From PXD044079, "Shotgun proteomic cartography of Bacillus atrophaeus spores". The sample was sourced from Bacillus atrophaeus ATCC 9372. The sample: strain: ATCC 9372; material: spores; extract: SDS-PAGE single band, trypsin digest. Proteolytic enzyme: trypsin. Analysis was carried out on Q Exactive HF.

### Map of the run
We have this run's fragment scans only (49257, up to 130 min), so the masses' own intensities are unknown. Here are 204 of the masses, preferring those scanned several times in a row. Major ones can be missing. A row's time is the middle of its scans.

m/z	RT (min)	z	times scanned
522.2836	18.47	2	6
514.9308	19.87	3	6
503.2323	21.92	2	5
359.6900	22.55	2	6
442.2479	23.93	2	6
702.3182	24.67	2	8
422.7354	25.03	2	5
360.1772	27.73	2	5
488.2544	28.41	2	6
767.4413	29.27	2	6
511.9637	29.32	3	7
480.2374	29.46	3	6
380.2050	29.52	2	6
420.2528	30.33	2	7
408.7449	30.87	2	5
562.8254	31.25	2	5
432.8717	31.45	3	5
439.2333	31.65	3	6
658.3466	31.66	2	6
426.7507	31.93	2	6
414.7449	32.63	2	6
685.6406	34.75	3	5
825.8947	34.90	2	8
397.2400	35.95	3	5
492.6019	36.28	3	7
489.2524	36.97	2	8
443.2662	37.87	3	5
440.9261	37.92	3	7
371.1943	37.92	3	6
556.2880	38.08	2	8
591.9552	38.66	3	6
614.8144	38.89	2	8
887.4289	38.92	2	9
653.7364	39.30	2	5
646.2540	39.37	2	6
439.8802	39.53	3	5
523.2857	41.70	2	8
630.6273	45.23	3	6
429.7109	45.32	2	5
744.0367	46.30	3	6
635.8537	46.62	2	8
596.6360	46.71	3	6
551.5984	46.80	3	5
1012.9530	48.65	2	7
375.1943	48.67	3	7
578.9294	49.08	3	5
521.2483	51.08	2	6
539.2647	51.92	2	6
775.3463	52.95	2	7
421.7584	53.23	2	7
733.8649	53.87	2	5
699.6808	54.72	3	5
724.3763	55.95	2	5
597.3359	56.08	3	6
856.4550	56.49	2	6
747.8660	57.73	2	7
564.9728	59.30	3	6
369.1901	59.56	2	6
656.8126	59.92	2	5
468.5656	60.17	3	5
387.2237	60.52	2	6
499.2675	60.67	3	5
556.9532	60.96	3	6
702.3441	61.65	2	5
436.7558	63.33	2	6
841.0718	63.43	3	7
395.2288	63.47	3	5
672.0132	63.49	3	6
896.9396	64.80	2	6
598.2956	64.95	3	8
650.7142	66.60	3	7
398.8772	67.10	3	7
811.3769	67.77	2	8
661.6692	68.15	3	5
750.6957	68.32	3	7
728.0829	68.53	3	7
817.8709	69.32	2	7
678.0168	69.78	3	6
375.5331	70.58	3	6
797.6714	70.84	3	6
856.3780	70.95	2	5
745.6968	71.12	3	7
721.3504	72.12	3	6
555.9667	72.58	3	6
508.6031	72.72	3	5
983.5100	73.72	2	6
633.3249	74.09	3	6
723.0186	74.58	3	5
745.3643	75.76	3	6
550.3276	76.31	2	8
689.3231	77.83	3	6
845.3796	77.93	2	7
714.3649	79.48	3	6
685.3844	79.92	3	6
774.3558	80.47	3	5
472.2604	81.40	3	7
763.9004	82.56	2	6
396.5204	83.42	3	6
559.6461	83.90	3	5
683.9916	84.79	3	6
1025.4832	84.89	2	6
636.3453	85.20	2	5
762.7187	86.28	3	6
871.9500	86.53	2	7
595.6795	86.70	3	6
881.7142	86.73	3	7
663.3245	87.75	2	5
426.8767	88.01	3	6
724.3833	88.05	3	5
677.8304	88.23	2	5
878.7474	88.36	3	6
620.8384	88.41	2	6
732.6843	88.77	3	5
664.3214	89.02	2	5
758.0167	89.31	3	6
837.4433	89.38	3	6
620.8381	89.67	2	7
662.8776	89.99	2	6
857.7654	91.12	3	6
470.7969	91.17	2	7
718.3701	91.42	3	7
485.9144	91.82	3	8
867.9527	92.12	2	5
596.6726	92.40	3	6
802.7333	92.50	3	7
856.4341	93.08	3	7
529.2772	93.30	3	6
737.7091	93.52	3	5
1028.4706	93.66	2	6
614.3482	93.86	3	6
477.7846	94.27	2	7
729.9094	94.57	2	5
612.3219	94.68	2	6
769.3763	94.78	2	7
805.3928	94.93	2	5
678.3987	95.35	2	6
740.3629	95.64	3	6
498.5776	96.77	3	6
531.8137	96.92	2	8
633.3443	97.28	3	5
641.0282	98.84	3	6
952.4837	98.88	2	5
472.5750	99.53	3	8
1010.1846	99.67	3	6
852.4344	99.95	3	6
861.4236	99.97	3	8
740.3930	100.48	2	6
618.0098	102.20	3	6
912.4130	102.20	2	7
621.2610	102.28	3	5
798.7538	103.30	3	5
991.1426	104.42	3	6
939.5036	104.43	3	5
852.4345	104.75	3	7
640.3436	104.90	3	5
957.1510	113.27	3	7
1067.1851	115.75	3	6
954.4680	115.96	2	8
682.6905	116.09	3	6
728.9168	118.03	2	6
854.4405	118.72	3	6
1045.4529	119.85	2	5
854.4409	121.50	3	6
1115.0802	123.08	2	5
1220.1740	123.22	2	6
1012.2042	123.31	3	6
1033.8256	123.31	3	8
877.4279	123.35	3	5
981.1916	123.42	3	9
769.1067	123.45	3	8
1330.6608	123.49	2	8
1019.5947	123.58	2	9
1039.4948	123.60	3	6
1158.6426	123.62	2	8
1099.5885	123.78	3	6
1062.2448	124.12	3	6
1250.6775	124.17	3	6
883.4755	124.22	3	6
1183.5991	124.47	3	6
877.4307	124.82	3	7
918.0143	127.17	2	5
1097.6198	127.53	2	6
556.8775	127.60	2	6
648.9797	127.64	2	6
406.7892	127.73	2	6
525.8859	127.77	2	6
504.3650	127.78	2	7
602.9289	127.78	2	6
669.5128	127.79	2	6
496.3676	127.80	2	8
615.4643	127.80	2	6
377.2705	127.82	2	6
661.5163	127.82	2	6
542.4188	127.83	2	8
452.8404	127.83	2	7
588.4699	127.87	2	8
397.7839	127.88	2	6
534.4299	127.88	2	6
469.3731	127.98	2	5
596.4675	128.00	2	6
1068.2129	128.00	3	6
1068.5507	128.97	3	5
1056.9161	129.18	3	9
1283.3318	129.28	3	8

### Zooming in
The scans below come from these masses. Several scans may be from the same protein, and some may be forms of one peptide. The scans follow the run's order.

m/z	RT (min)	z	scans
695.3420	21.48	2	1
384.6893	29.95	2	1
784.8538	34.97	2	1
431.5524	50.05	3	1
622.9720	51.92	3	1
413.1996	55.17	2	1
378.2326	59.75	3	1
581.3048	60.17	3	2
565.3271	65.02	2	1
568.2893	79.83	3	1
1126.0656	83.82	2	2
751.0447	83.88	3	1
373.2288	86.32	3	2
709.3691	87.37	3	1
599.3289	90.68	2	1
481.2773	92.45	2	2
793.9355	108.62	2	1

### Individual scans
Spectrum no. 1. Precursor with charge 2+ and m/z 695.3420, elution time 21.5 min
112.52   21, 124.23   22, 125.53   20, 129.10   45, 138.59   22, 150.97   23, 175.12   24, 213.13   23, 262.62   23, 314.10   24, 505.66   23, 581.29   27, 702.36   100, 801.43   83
Peak labels: 175.12: y1 +R, 702.36: y5, 801.43: y6 +V, 314.10: b3-H2O
Proposed sequence: DTDEKVYVQHR
Estimated confidence: 0.90
Source protein: Sulfite reductase (Flavoprotein alpha-subunit) (BATR1942_14675, A0ABM5M1E1)

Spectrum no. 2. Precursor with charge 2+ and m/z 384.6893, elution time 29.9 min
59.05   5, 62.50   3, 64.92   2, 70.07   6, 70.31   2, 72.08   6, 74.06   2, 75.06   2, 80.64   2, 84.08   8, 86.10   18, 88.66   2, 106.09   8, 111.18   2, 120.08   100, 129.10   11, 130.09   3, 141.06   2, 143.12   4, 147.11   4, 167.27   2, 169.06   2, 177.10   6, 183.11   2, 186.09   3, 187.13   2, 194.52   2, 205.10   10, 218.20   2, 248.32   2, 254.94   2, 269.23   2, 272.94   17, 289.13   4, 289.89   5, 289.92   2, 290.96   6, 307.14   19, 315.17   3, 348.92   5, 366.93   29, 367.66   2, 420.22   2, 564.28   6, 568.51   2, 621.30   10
Peak labels: 147.11: y1 +K, 307.14: y2 +C(+57.02), 420.22: y3 +I, 564.28: y5 +GS, 621.30: y6 +G, 205.10: b2 +FG, 129.10: y1-H2O, 130.09: y1-NH3, 289.13: y2-H2O, 177.10: a2, 315.17: int. GGSI, 84.08: immonium K-NH3, 86.10: immonium L/I, 120.08: immonium F
Proposed sequence: FGGSIC(+57.02)K
Estimated confidence: 0.99
Source protein: Potassium uptake protein (BATR1942_05020, A0ABM5LVR9)

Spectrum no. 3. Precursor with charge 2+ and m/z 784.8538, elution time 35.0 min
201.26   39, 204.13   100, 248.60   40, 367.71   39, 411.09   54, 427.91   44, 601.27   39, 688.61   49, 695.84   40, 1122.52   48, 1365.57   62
Peak labels: 204.13: y2 +GK, 1365.57: b12
Proposed sequence: SFMQEREEAGAEGK
Estimated confidence: 0.60
Source protein: Sulfite reductase (Flavoprotein alpha-subunit) (BATR1942_14675, A0ABM5M1E1), if the peptide is right

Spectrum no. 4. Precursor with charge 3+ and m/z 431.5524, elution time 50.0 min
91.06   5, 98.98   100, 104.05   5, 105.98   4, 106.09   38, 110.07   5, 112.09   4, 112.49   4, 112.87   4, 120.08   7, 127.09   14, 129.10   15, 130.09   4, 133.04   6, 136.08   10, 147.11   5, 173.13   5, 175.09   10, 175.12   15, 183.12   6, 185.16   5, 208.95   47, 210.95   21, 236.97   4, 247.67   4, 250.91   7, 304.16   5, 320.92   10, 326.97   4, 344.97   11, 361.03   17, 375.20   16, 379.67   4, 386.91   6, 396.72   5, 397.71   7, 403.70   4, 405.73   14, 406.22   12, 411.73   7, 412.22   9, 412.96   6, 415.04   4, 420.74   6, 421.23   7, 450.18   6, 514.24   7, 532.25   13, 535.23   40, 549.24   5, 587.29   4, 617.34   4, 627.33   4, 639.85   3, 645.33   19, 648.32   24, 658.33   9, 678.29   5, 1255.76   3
Peak labels: 175.12: y1 +R, 304.16: y2 +E, 375.20: y3 +A, 535.23: y4 +C(+57.02), 648.32: y5 +L, 532.25: b5, 645.33: b6 +I, 514.24: b5-H2O, 627.33: b6-H2O, 112.09: immonium R-NH3, 133.04: immonium C(cam)
Proposed sequence: KGVC(+57.02)SILC(+57.02)AER
Estimated confidence: 0.99
Source protein: Sulfite reductase (Flavoprotein alpha-subunit) (BATR1942_14675, A0ABM5M1E1)

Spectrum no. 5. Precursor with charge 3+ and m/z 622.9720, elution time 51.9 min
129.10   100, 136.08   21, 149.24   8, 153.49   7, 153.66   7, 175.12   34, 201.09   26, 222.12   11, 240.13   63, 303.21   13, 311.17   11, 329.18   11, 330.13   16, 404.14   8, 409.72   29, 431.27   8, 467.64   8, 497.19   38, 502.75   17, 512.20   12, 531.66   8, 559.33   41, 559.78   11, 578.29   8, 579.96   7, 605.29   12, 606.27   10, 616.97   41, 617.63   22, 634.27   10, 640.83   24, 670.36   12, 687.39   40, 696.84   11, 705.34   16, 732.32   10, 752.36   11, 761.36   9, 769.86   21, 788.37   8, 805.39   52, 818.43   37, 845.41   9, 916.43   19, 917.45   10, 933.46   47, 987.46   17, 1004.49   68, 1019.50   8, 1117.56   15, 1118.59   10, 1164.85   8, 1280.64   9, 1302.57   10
Peak labels: 175.12: y1 +R, 303.21: y2 +K, 431.27: y3 +Q, 559.33: y4 +Q, 687.39: y5 +Q, 818.43: y6 +M, 409.72: y6^2, 933.46: y7 +D, 1004.49: y8 +A, 502.75: y8^2, 1117.56: y9 +L, 1280.64: y10 +Y, 640.83: y10^2, 705.34: y11^2 +E, 769.86: y12^2 +E, 805.39: y13^2 +A, 329.18: b3 +EKA, 670.36: y5-NH3, 987.46: y8-NH3, 696.84: y11-NH3^2, 761.36: y12-NH3^2, 240.13: b2-H2O, 311.17: b3-H2O, 732.32: b6-H2O, 845.41: b7-H2O, 916.43: b8-H2O, 616.97: parent-H2O^3, 201.09: int. AE, 330.13: int. AEE, 136.08: immonium Y
Proposed sequence: EKAEEYLADMQQQKR
Estimated confidence: 0.99
Source protein: Sulfite reductase (Flavoprotein alpha-subunit) (BATR1942_14675, A0ABM5M1E1)

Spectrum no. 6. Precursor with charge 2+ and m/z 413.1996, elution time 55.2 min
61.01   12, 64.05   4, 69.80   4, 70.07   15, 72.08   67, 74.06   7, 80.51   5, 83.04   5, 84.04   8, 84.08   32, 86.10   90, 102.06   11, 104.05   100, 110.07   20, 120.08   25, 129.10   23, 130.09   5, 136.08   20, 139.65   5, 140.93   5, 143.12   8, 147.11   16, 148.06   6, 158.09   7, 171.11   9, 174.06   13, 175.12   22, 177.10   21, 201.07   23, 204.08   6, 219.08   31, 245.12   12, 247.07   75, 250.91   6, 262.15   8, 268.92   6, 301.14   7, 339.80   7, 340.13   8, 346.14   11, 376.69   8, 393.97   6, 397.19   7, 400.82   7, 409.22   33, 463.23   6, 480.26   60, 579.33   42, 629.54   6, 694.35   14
Peak labels: 175.12: y1 +R, 262.15: y2 +S, 409.22: y3 +F, 480.26: y4 +A, 579.33: y5 +V, 694.35: y6 +D, 247.07: b2 +MD, 346.14: b3 +V, 158.09: y1-NH3, 245.12: y2-NH3, 463.23: y4-NH3, 219.08: a2, 143.12: int. VA-CO, 171.11: int. VA, 72.08: immonium V, 104.05: immonium M, 120.08: immonium F
Proposed sequence: MDVAFSR
Estimated confidence: 0.99
Source protein: Sulfite reductase (Flavoprotein alpha-subunit) (BATR1942_14675, A0ABM5M1E1)

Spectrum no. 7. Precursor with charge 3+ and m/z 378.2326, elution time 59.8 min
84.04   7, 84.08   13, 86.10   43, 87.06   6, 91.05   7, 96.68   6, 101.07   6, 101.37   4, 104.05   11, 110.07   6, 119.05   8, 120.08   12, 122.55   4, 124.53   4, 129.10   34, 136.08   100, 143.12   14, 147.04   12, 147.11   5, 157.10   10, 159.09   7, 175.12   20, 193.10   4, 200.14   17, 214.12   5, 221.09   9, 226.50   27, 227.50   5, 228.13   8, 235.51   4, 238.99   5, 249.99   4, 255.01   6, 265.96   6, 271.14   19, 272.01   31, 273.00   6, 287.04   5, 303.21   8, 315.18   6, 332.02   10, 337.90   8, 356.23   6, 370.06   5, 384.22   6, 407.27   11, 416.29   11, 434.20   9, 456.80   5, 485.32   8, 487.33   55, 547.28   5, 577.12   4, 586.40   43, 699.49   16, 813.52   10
Peak labels: 175.12: y1 +R, 303.21: y2 +K, 416.29: y3 +I, 487.33: y4 +A, 586.40: y5 +V, 699.49: y6 +I, 813.52: y7 +N, 407.27: y7^2, 456.80: y8^2 +V, 485.32: y9^2 +G, 221.09: b2 +YG, 434.20: b4 +VN, 547.28: b5 +I, 200.14: y3-NH3^2, 193.10: a2, 129.10: int. GV-CO, 157.10: int. GV, 214.12: int. VN, 228.13: int. NI, 271.14: int. GVN, 384.22: int. GVNI, 84.08: immonium K-NH3, 86.10: immonium L/I, 87.06: immonium N, 136.08: immonium Y
Proposed sequence: YGVNIVAIKR
Estimated confidence: 0.99
Source protein: Potassium uptake protein (BATR1942_05020, A0ABM5LVR9)

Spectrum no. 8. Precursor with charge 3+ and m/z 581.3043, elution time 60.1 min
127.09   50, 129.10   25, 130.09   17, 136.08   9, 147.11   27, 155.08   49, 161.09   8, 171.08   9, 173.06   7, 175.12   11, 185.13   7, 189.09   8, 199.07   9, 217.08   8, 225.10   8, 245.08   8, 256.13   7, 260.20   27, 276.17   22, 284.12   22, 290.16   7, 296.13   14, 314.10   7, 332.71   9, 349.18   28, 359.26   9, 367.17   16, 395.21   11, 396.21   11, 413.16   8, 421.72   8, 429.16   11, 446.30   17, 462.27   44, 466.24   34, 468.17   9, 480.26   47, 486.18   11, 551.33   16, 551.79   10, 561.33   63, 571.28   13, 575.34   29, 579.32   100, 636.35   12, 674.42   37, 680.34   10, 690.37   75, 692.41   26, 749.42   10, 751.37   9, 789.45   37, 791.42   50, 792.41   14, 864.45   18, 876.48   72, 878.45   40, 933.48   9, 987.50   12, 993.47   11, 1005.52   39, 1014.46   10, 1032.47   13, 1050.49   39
Peak labels: 147.11: y1 +K, 260.20: y2 +L, 359.26: y3 +V, 446.30: y4 +S, 575.34: y5 +E, 690.37: y6 +D, 791.42: y7 +T, 396.21: y7^2, 878.45: y8 +S, 993.47: y9 +D, 1050.49: y10 +G, 185.13: b2 +IA, 480.26: b5 +SHA, 579.32: b6 +V, 290.16: b6^2, 692.41: b7 +I, 749.42: b8 +G, 864.45: b9 +D, 129.10: y1-H2O, 130.09: y1-NH3, 1032.47: y10-H2O, 933.48: b10-H2O, 551.33: a6, 161.09: int. ST-CO, 171.08: int. ST-H2O, 173.06: int. GD, 189.09: int. ST, 199.07: int. TD-H2O, 217.08: int. TD, 225.10: int. SH, 245.08: int. DE, 296.13: int. ASH, 367.17: int. ASHA
Proposed sequence: IASHAVIGDSTDESVLK
Estimated confidence: 0.99
Source protein: Potassium uptake protein (BATR1942_05020, A0ABM5LVR9)
Looks chimeric with: GPESDIVLSSR (2+), giving 155.08: b2, 175.12: y1, 284.12: b3, 349.18: y3, 462.27: y4, 486.18: b5, 561.33: y5, 674.42: y6, 789.45: y7, 876.48: y8, 1005.52: y9

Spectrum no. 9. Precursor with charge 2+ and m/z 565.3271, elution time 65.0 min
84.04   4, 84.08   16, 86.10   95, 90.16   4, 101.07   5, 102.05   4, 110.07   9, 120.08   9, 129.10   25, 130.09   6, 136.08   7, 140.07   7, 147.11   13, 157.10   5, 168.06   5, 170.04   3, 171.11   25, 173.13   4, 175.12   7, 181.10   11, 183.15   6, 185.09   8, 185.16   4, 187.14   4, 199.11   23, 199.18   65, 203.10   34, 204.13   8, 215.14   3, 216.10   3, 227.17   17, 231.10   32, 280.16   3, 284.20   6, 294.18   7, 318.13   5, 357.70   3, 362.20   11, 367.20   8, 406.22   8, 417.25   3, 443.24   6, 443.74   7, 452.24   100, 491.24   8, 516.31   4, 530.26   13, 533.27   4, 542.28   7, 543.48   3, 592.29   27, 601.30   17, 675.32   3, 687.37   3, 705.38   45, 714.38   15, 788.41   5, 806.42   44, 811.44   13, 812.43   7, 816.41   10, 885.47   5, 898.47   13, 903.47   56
Peak labels: 147.11: y1 +K, 362.20: y3 +SQ, 491.24: y4 +E, 592.29: y5 +T, 705.38: y6 +L, 806.42: y7 +T, 903.47: y8 +P, 452.24: y8^2, 227.17: b2 +LL, 129.10: y1-H2O, 130.09: y1-NH3, 687.37: y6-H2O, 788.41: y7-H2O, 885.47: y8-H2O, 443.24: y8-H2O^2, 199.18: a2, 171.11: int. PT-CO, 181.10: int. PT-H2O, 187.14: int. TL-CO, 199.11: int. PT, 215.14: int. TL, 216.10: int. SQ, 542.28: int. PTLTE, 84.04: immonium E-H2O, 84.08: immonium K-NH3, 86.10: immonium L/I, 101.07: immonium Q, 102.05: immonium E, 443.74: y8-H2O^2 iso1
Proposed sequence: LLPTLTESQK
Estimated confidence: 0.99
Source protein: Sulfite reductase (Flavoprotein alpha-subunit) (BATR1942_14675, A0ABM5M1E1)
Looks chimeric with: TESPLAYYGK (2+), giving 204.13: y2, 231.10: b2, 318.13: b3, 367.20: y3, 530.26: y4, 601.30: y5, 714.38: y6, 811.44: y7, 898.47: y8

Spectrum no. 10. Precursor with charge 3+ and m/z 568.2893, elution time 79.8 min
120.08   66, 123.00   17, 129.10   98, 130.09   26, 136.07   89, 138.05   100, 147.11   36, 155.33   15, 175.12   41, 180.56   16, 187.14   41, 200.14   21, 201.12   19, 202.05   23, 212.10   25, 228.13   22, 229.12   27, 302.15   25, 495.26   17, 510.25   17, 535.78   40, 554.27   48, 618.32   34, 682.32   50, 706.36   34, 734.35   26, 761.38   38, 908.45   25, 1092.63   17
Peak labels: 147.11: y1 +K, 554.27: y4 +PYM(+15.99), 682.32: y6 +GA, 761.38: b7, 908.45: b8 +F, 129.10: y1-H2O, 130.09: y1-NH3, 618.32: y6-CH4SO, 120.08: immonium F, 136.07: immonium Y
Proposed sequence: GTTKPFEFIGAPYM(+15.99)K
Estimated confidence: 0.90
Source protein: DUF1343 domain-containing protein (BATR1942_19465, A0ABM5M3P3)

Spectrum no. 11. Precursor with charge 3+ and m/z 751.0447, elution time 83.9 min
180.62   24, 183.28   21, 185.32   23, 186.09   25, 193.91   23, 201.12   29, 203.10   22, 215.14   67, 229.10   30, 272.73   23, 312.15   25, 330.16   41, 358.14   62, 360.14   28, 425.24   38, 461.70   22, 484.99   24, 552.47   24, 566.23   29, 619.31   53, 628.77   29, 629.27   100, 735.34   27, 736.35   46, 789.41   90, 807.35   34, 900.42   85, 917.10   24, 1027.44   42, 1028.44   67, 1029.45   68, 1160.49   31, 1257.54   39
Peak labels: 619.31: y6, 789.41: y8 +GL, 330.16: b3 +EVT, 312.15: b3-H2O, 425.24: b4-H2O, 201.12: a2
Proposed sequence: EVTILYGSQTGNAQGLAENTGK
Estimated confidence: 0.60
Source protein: Sulfite reductase (Flavoprotein alpha-subunit) (BATR1942_14675, A0ABM5M1E1), if the peptide is right

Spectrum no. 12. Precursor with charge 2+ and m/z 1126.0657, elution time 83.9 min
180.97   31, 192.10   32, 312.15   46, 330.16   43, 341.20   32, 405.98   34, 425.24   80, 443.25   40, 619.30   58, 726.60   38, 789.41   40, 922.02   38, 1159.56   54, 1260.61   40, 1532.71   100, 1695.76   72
Peak labels: 619.30: y6, 789.41: y8 +GL, 1159.56: y12, 1260.61: y13 +T, 1532.71: y16 +GSQ, 1695.76: y17 +Y, 330.16: b3 +EVT, 443.25: b4 +I, 312.15: b3-H2O, 425.24: b4-H2O
Proposed sequence: EVTILYGSQTGNAQGLAENTGK
Estimated confidence: 0.90
Source protein: Sulfite reductase (Flavoprotein alpha-subunit) (BATR1942_14675, A0ABM5M1E1)

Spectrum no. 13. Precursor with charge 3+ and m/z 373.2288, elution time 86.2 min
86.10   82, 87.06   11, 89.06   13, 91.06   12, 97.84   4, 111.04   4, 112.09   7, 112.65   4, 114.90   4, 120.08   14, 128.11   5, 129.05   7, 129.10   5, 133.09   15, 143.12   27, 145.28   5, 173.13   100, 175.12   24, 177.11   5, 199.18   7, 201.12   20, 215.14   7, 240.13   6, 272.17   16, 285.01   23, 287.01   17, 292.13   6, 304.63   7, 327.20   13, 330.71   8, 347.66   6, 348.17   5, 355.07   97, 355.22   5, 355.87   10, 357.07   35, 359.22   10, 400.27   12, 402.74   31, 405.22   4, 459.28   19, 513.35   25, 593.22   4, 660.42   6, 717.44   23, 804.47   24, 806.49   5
Peak labels: 175.12: y1 +R, 272.17: y2 +P, 400.27: y3 +K, 513.35: y4 +L, 660.42: y5 +F, 330.71: y5^2, 717.44: y6 +G, 359.22: y6^2, 804.47: y7 +S, 402.74: y7^2, 459.28: y8^2 +L, 201.12: b2 +SL, 173.13: a2, 292.13: int. SGF, 86.10: immonium L/I, 112.09: immonium R-NH3, 120.08: immonium F
Proposed sequence: SLLSGFLKPR
Estimated confidence: 0.99
Source protein: D-3-phosphoglycerate dehydrogenase (BATR1942_09415, A0ABM5LY76)

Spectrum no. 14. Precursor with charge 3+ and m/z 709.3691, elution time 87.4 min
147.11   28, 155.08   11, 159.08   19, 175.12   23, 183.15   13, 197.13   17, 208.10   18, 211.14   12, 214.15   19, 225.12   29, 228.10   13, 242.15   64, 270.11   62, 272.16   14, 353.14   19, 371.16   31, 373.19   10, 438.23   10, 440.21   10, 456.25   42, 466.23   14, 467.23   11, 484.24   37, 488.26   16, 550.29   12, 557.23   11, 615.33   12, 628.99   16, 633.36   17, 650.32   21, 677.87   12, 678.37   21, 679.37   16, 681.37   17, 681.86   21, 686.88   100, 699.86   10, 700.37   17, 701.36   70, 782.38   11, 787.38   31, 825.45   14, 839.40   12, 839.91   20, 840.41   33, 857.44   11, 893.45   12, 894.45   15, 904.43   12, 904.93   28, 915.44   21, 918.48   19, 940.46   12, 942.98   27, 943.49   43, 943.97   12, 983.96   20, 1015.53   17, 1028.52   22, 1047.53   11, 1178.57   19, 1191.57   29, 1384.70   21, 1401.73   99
Peak labels: 147.11: y1 +K, 650.32: y5, 787.38: y6 +H, 915.44: y7 +Q, 1028.52: y8 +I, 1191.57: y9 +Y, 1401.73: y11 +PI, 701.36: y11^2, 894.45: y15^2, 942.98: y16^2 +P, 628.99: y16^3, 242.15: b2 +LQ, 1384.70: y11-NH3, 857.44: y14-NH3^2, 225.12: b2-NH3, 918.48: b9-NH3, 214.15: a2, 270.11: int. PGD, 371.16: int. PGDT, 484.24: int. PGDTL, 943.49: y16^2 iso1
Proposed sequence: LQPGDTLPIYIQHNQNFK
Estimated confidence: 0.90
Source protein: Sulfite reductase (Flavoprotein alpha-subunit) (BATR1942_14675, A0ABM5M1E1)
Looks chimeric with: QLMEDAVSSALQK (2+), giving 373.19: b3, 633.36: y6, 1047.53: y10, 1178.57: y11

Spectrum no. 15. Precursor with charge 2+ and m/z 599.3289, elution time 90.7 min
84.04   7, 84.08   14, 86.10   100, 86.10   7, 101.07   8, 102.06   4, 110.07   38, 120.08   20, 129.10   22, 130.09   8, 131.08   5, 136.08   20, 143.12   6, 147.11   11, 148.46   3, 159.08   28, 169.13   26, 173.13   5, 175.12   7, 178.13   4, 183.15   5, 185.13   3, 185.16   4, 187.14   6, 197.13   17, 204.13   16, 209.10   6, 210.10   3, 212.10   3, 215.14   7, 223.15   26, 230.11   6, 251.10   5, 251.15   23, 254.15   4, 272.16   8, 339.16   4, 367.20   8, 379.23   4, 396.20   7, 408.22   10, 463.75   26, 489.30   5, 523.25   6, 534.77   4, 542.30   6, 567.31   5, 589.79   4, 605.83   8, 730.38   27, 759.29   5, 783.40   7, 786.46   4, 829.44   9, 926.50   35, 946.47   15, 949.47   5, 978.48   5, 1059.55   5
Peak labels: 147.11: y1 +K, 204.13: y2 +G, 367.20: y3 +Y, 567.31: y5 +SL, 730.38: y6 +Y, 829.44: y7 +V, 926.50: y8 +P, 463.75: y8^2, 159.08: b2 +TG, 272.16: b3 +L, 129.10: y1-H2O, 130.09: y1-NH3, 254.15: b3-H2O, 131.08: a2, 169.13: int. PV-CO, 197.13: int. PV, 251.10: int. YS, 84.08: immonium K-NH3, 86.10: immonium L/I, 136.08: immonium Y
Proposed sequence: TGLPVYSLYGK
Estimated confidence: 0.99
Source protein: DUF1343 domain-containing protein (BATR1942_19465, A0ABM5M3P3)

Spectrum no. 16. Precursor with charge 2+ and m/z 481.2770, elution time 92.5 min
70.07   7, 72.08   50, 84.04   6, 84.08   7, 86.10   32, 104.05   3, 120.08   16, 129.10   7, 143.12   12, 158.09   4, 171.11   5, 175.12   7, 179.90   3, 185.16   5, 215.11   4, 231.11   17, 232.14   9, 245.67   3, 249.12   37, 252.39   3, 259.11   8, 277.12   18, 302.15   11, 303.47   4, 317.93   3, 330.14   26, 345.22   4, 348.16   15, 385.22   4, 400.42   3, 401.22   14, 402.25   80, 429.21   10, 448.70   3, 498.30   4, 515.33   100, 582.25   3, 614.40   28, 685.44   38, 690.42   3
Peak labels: 175.12: y1 +R, 232.14: y2 +G, 345.22: y3 +L, 402.25: y4 +G, 515.33: y5 +I, 614.40: y6 +V, 685.44: y7 +A, 277.12: b2 +EF, 348.16: b3 +A, 158.09: y1-NH3, 215.11: y2-NH3, 385.22: y4-NH3, 498.30: y5-NH3, 259.11: b2-H2O, 330.14: b3-H2O, 429.21: b4-H2O, 249.12: a2, 143.12: int. AV-CO, 171.11: int. AV, 72.08: immonium V, 84.04: immonium E-H2O, 86.10: immonium L/I, 120.08: immonium F
Proposed sequence: EFAVIGLGR
Estimated confidence: 0.99
Source protein: Potassium uptake protein (BATR1942_05020, A0ABM5LVR9)

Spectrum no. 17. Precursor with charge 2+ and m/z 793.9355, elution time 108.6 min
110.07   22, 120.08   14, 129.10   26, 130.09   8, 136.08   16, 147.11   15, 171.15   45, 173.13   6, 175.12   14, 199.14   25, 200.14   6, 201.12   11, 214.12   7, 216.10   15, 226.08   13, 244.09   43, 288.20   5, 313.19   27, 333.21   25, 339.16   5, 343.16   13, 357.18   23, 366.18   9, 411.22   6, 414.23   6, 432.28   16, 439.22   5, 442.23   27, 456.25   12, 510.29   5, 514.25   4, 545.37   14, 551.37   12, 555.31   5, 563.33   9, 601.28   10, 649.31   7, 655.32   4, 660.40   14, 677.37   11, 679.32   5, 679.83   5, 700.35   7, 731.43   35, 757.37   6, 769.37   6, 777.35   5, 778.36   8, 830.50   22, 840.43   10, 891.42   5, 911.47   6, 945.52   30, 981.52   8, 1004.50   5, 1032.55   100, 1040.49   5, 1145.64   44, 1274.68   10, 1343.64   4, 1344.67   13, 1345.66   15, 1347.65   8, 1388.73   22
Peak labels: 147.11: y1 +K, 333.21: y3 +SV, 432.28: y4 +V, 545.37: y5 +I, 660.40: y6 +D, 731.43: y7 +A, 830.50: y8 +V, 945.52: y9 +D, 1032.55: y10 +S, 1145.64: y11 +L, 1274.68: y12 +E, 1388.73: y13 +N, 199.14: b2 +VV, 313.19: b3 +N, 442.23: b4 +E, 555.31: b5 +L, 757.37: b7 +SD, 129.10: y1-H2O, 130.09: y1-NH3, 171.15: a2, 414.23: a4, 173.13: int. LS-CO, 201.12: int. LS, 214.12: int. VN, 216.10: int. NE-CO, 226.08: int. NE-H2O, 244.09: int. NE, 343.16: int. VNE, 357.18: int. NEL, 456.25: int. VNEL
Proposed sequence: VVNELSDVADIVSVK
Estimated confidence: 0.99
Source protein: D-3-phosphoglycerate dehydrogenase (BATR1942_09415, A0ABM5LY76)

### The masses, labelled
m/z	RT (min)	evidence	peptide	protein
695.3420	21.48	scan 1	DTDEKVYVQHR	Sulfite reductase (Flavoprotein alpha-subunit) (A0ABM5M1E1)
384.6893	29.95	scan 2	FGGSIC(+57.02)K	Potassium uptake protein (A0ABM5LVR9)
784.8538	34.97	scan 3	SFMQEREEAGAEGK (uncertain)	Sulfite reductase (Flavoprotein alpha-subunit) (A0ABM5M1E1), if the peptide is right
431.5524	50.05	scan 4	KGVC(+57.02)SILC(+57.02)AER	Sulfite reductase (Flavoprotein alpha-subunit) (A0ABM5M1E1)
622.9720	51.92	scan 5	EKAEEYLADMQQQKR	Sulfite reductase (Flavoprotein alpha-subunit) (A0ABM5M1E1)
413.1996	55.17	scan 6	MDVAFSR	Sulfite reductase (Flavoprotein alpha-subunit) (A0ABM5M1E1)
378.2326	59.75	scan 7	YGVNIVAIKR	Potassium uptake protein (A0ABM5LVR9)
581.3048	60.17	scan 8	IASHAVIGDSTDESVLK	Potassium uptake protein (A0ABM5LVR9)
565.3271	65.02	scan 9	LLPTLTESQK	Sulfite reductase (Flavoprotein alpha-subunit) (A0ABM5M1E1)
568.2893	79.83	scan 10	GTTKPFEFIGAPYM(+15.99)K	DUF1343 domain-containing protein (A0ABM5M3P3)
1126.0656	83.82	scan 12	EVTILYGSQTGNAQGLAENTGK	Sulfite reductase (Flavoprotein alpha-subunit) (A0ABM5M1E1)
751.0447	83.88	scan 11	EVTILYGSQTGNAQGLAENTGK (uncertain)	Sulfite reductase (Flavoprotein alpha-subunit) (A0ABM5M1E1), if the peptide is right
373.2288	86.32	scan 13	SLLSGFLKPR	D-3-phosphoglycerate dehydrogenase (A0ABM5LY76)
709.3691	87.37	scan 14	LQPGDTLPIYIQHNQNFK	Sulfite reductase (Flavoprotein alpha-subunit) (A0ABM5M1E1)
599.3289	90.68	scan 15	TGLPVYSLYGK	DUF1343 domain-containing protein (A0ABM5M3P3)
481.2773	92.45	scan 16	EFAVIGLGR	Potassium uptake protein (A0ABM5LVR9)
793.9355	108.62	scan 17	VVNELSDVADIVSVK	D-3-phosphoglycerate dehydrogenase (A0ABM5LY76)

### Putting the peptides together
- Scans 1, 4, 5, 6, 9, 12 and 14: 7 peptides of Sulfite reductase (Flavoprotein alpha-subunit) (BATR1942_14675, A0ABM5M1E1). These scans cover residues 21-30, 67-88, 424-452, 520-537 and 585-599 of its 605 residues. Scans 3 and 11 may belong here too.
- Scans 2, 7, 8 and 16: 4 peptides of Potassium uptake protein (BATR1942_05020, A0ABM5LVR9). These scans cover residues 4-19, 44-60 and 172-181 of its 221 residues.
- Scans 10 and 15: 2 peptides of DUF1343 domain-containing protein (BATR1942_19465, A0ABM5M3P3). These scans cover residues 113-123 and 280-294 of its 414 residues.
- Scans 13 and 17: 2 peptides of D-3-phosphoglycerate dehydrogenase (BATR1942_09415, A0ABM5LY76). These scans cover residues 366-375 and 506-520 of its 525 residues.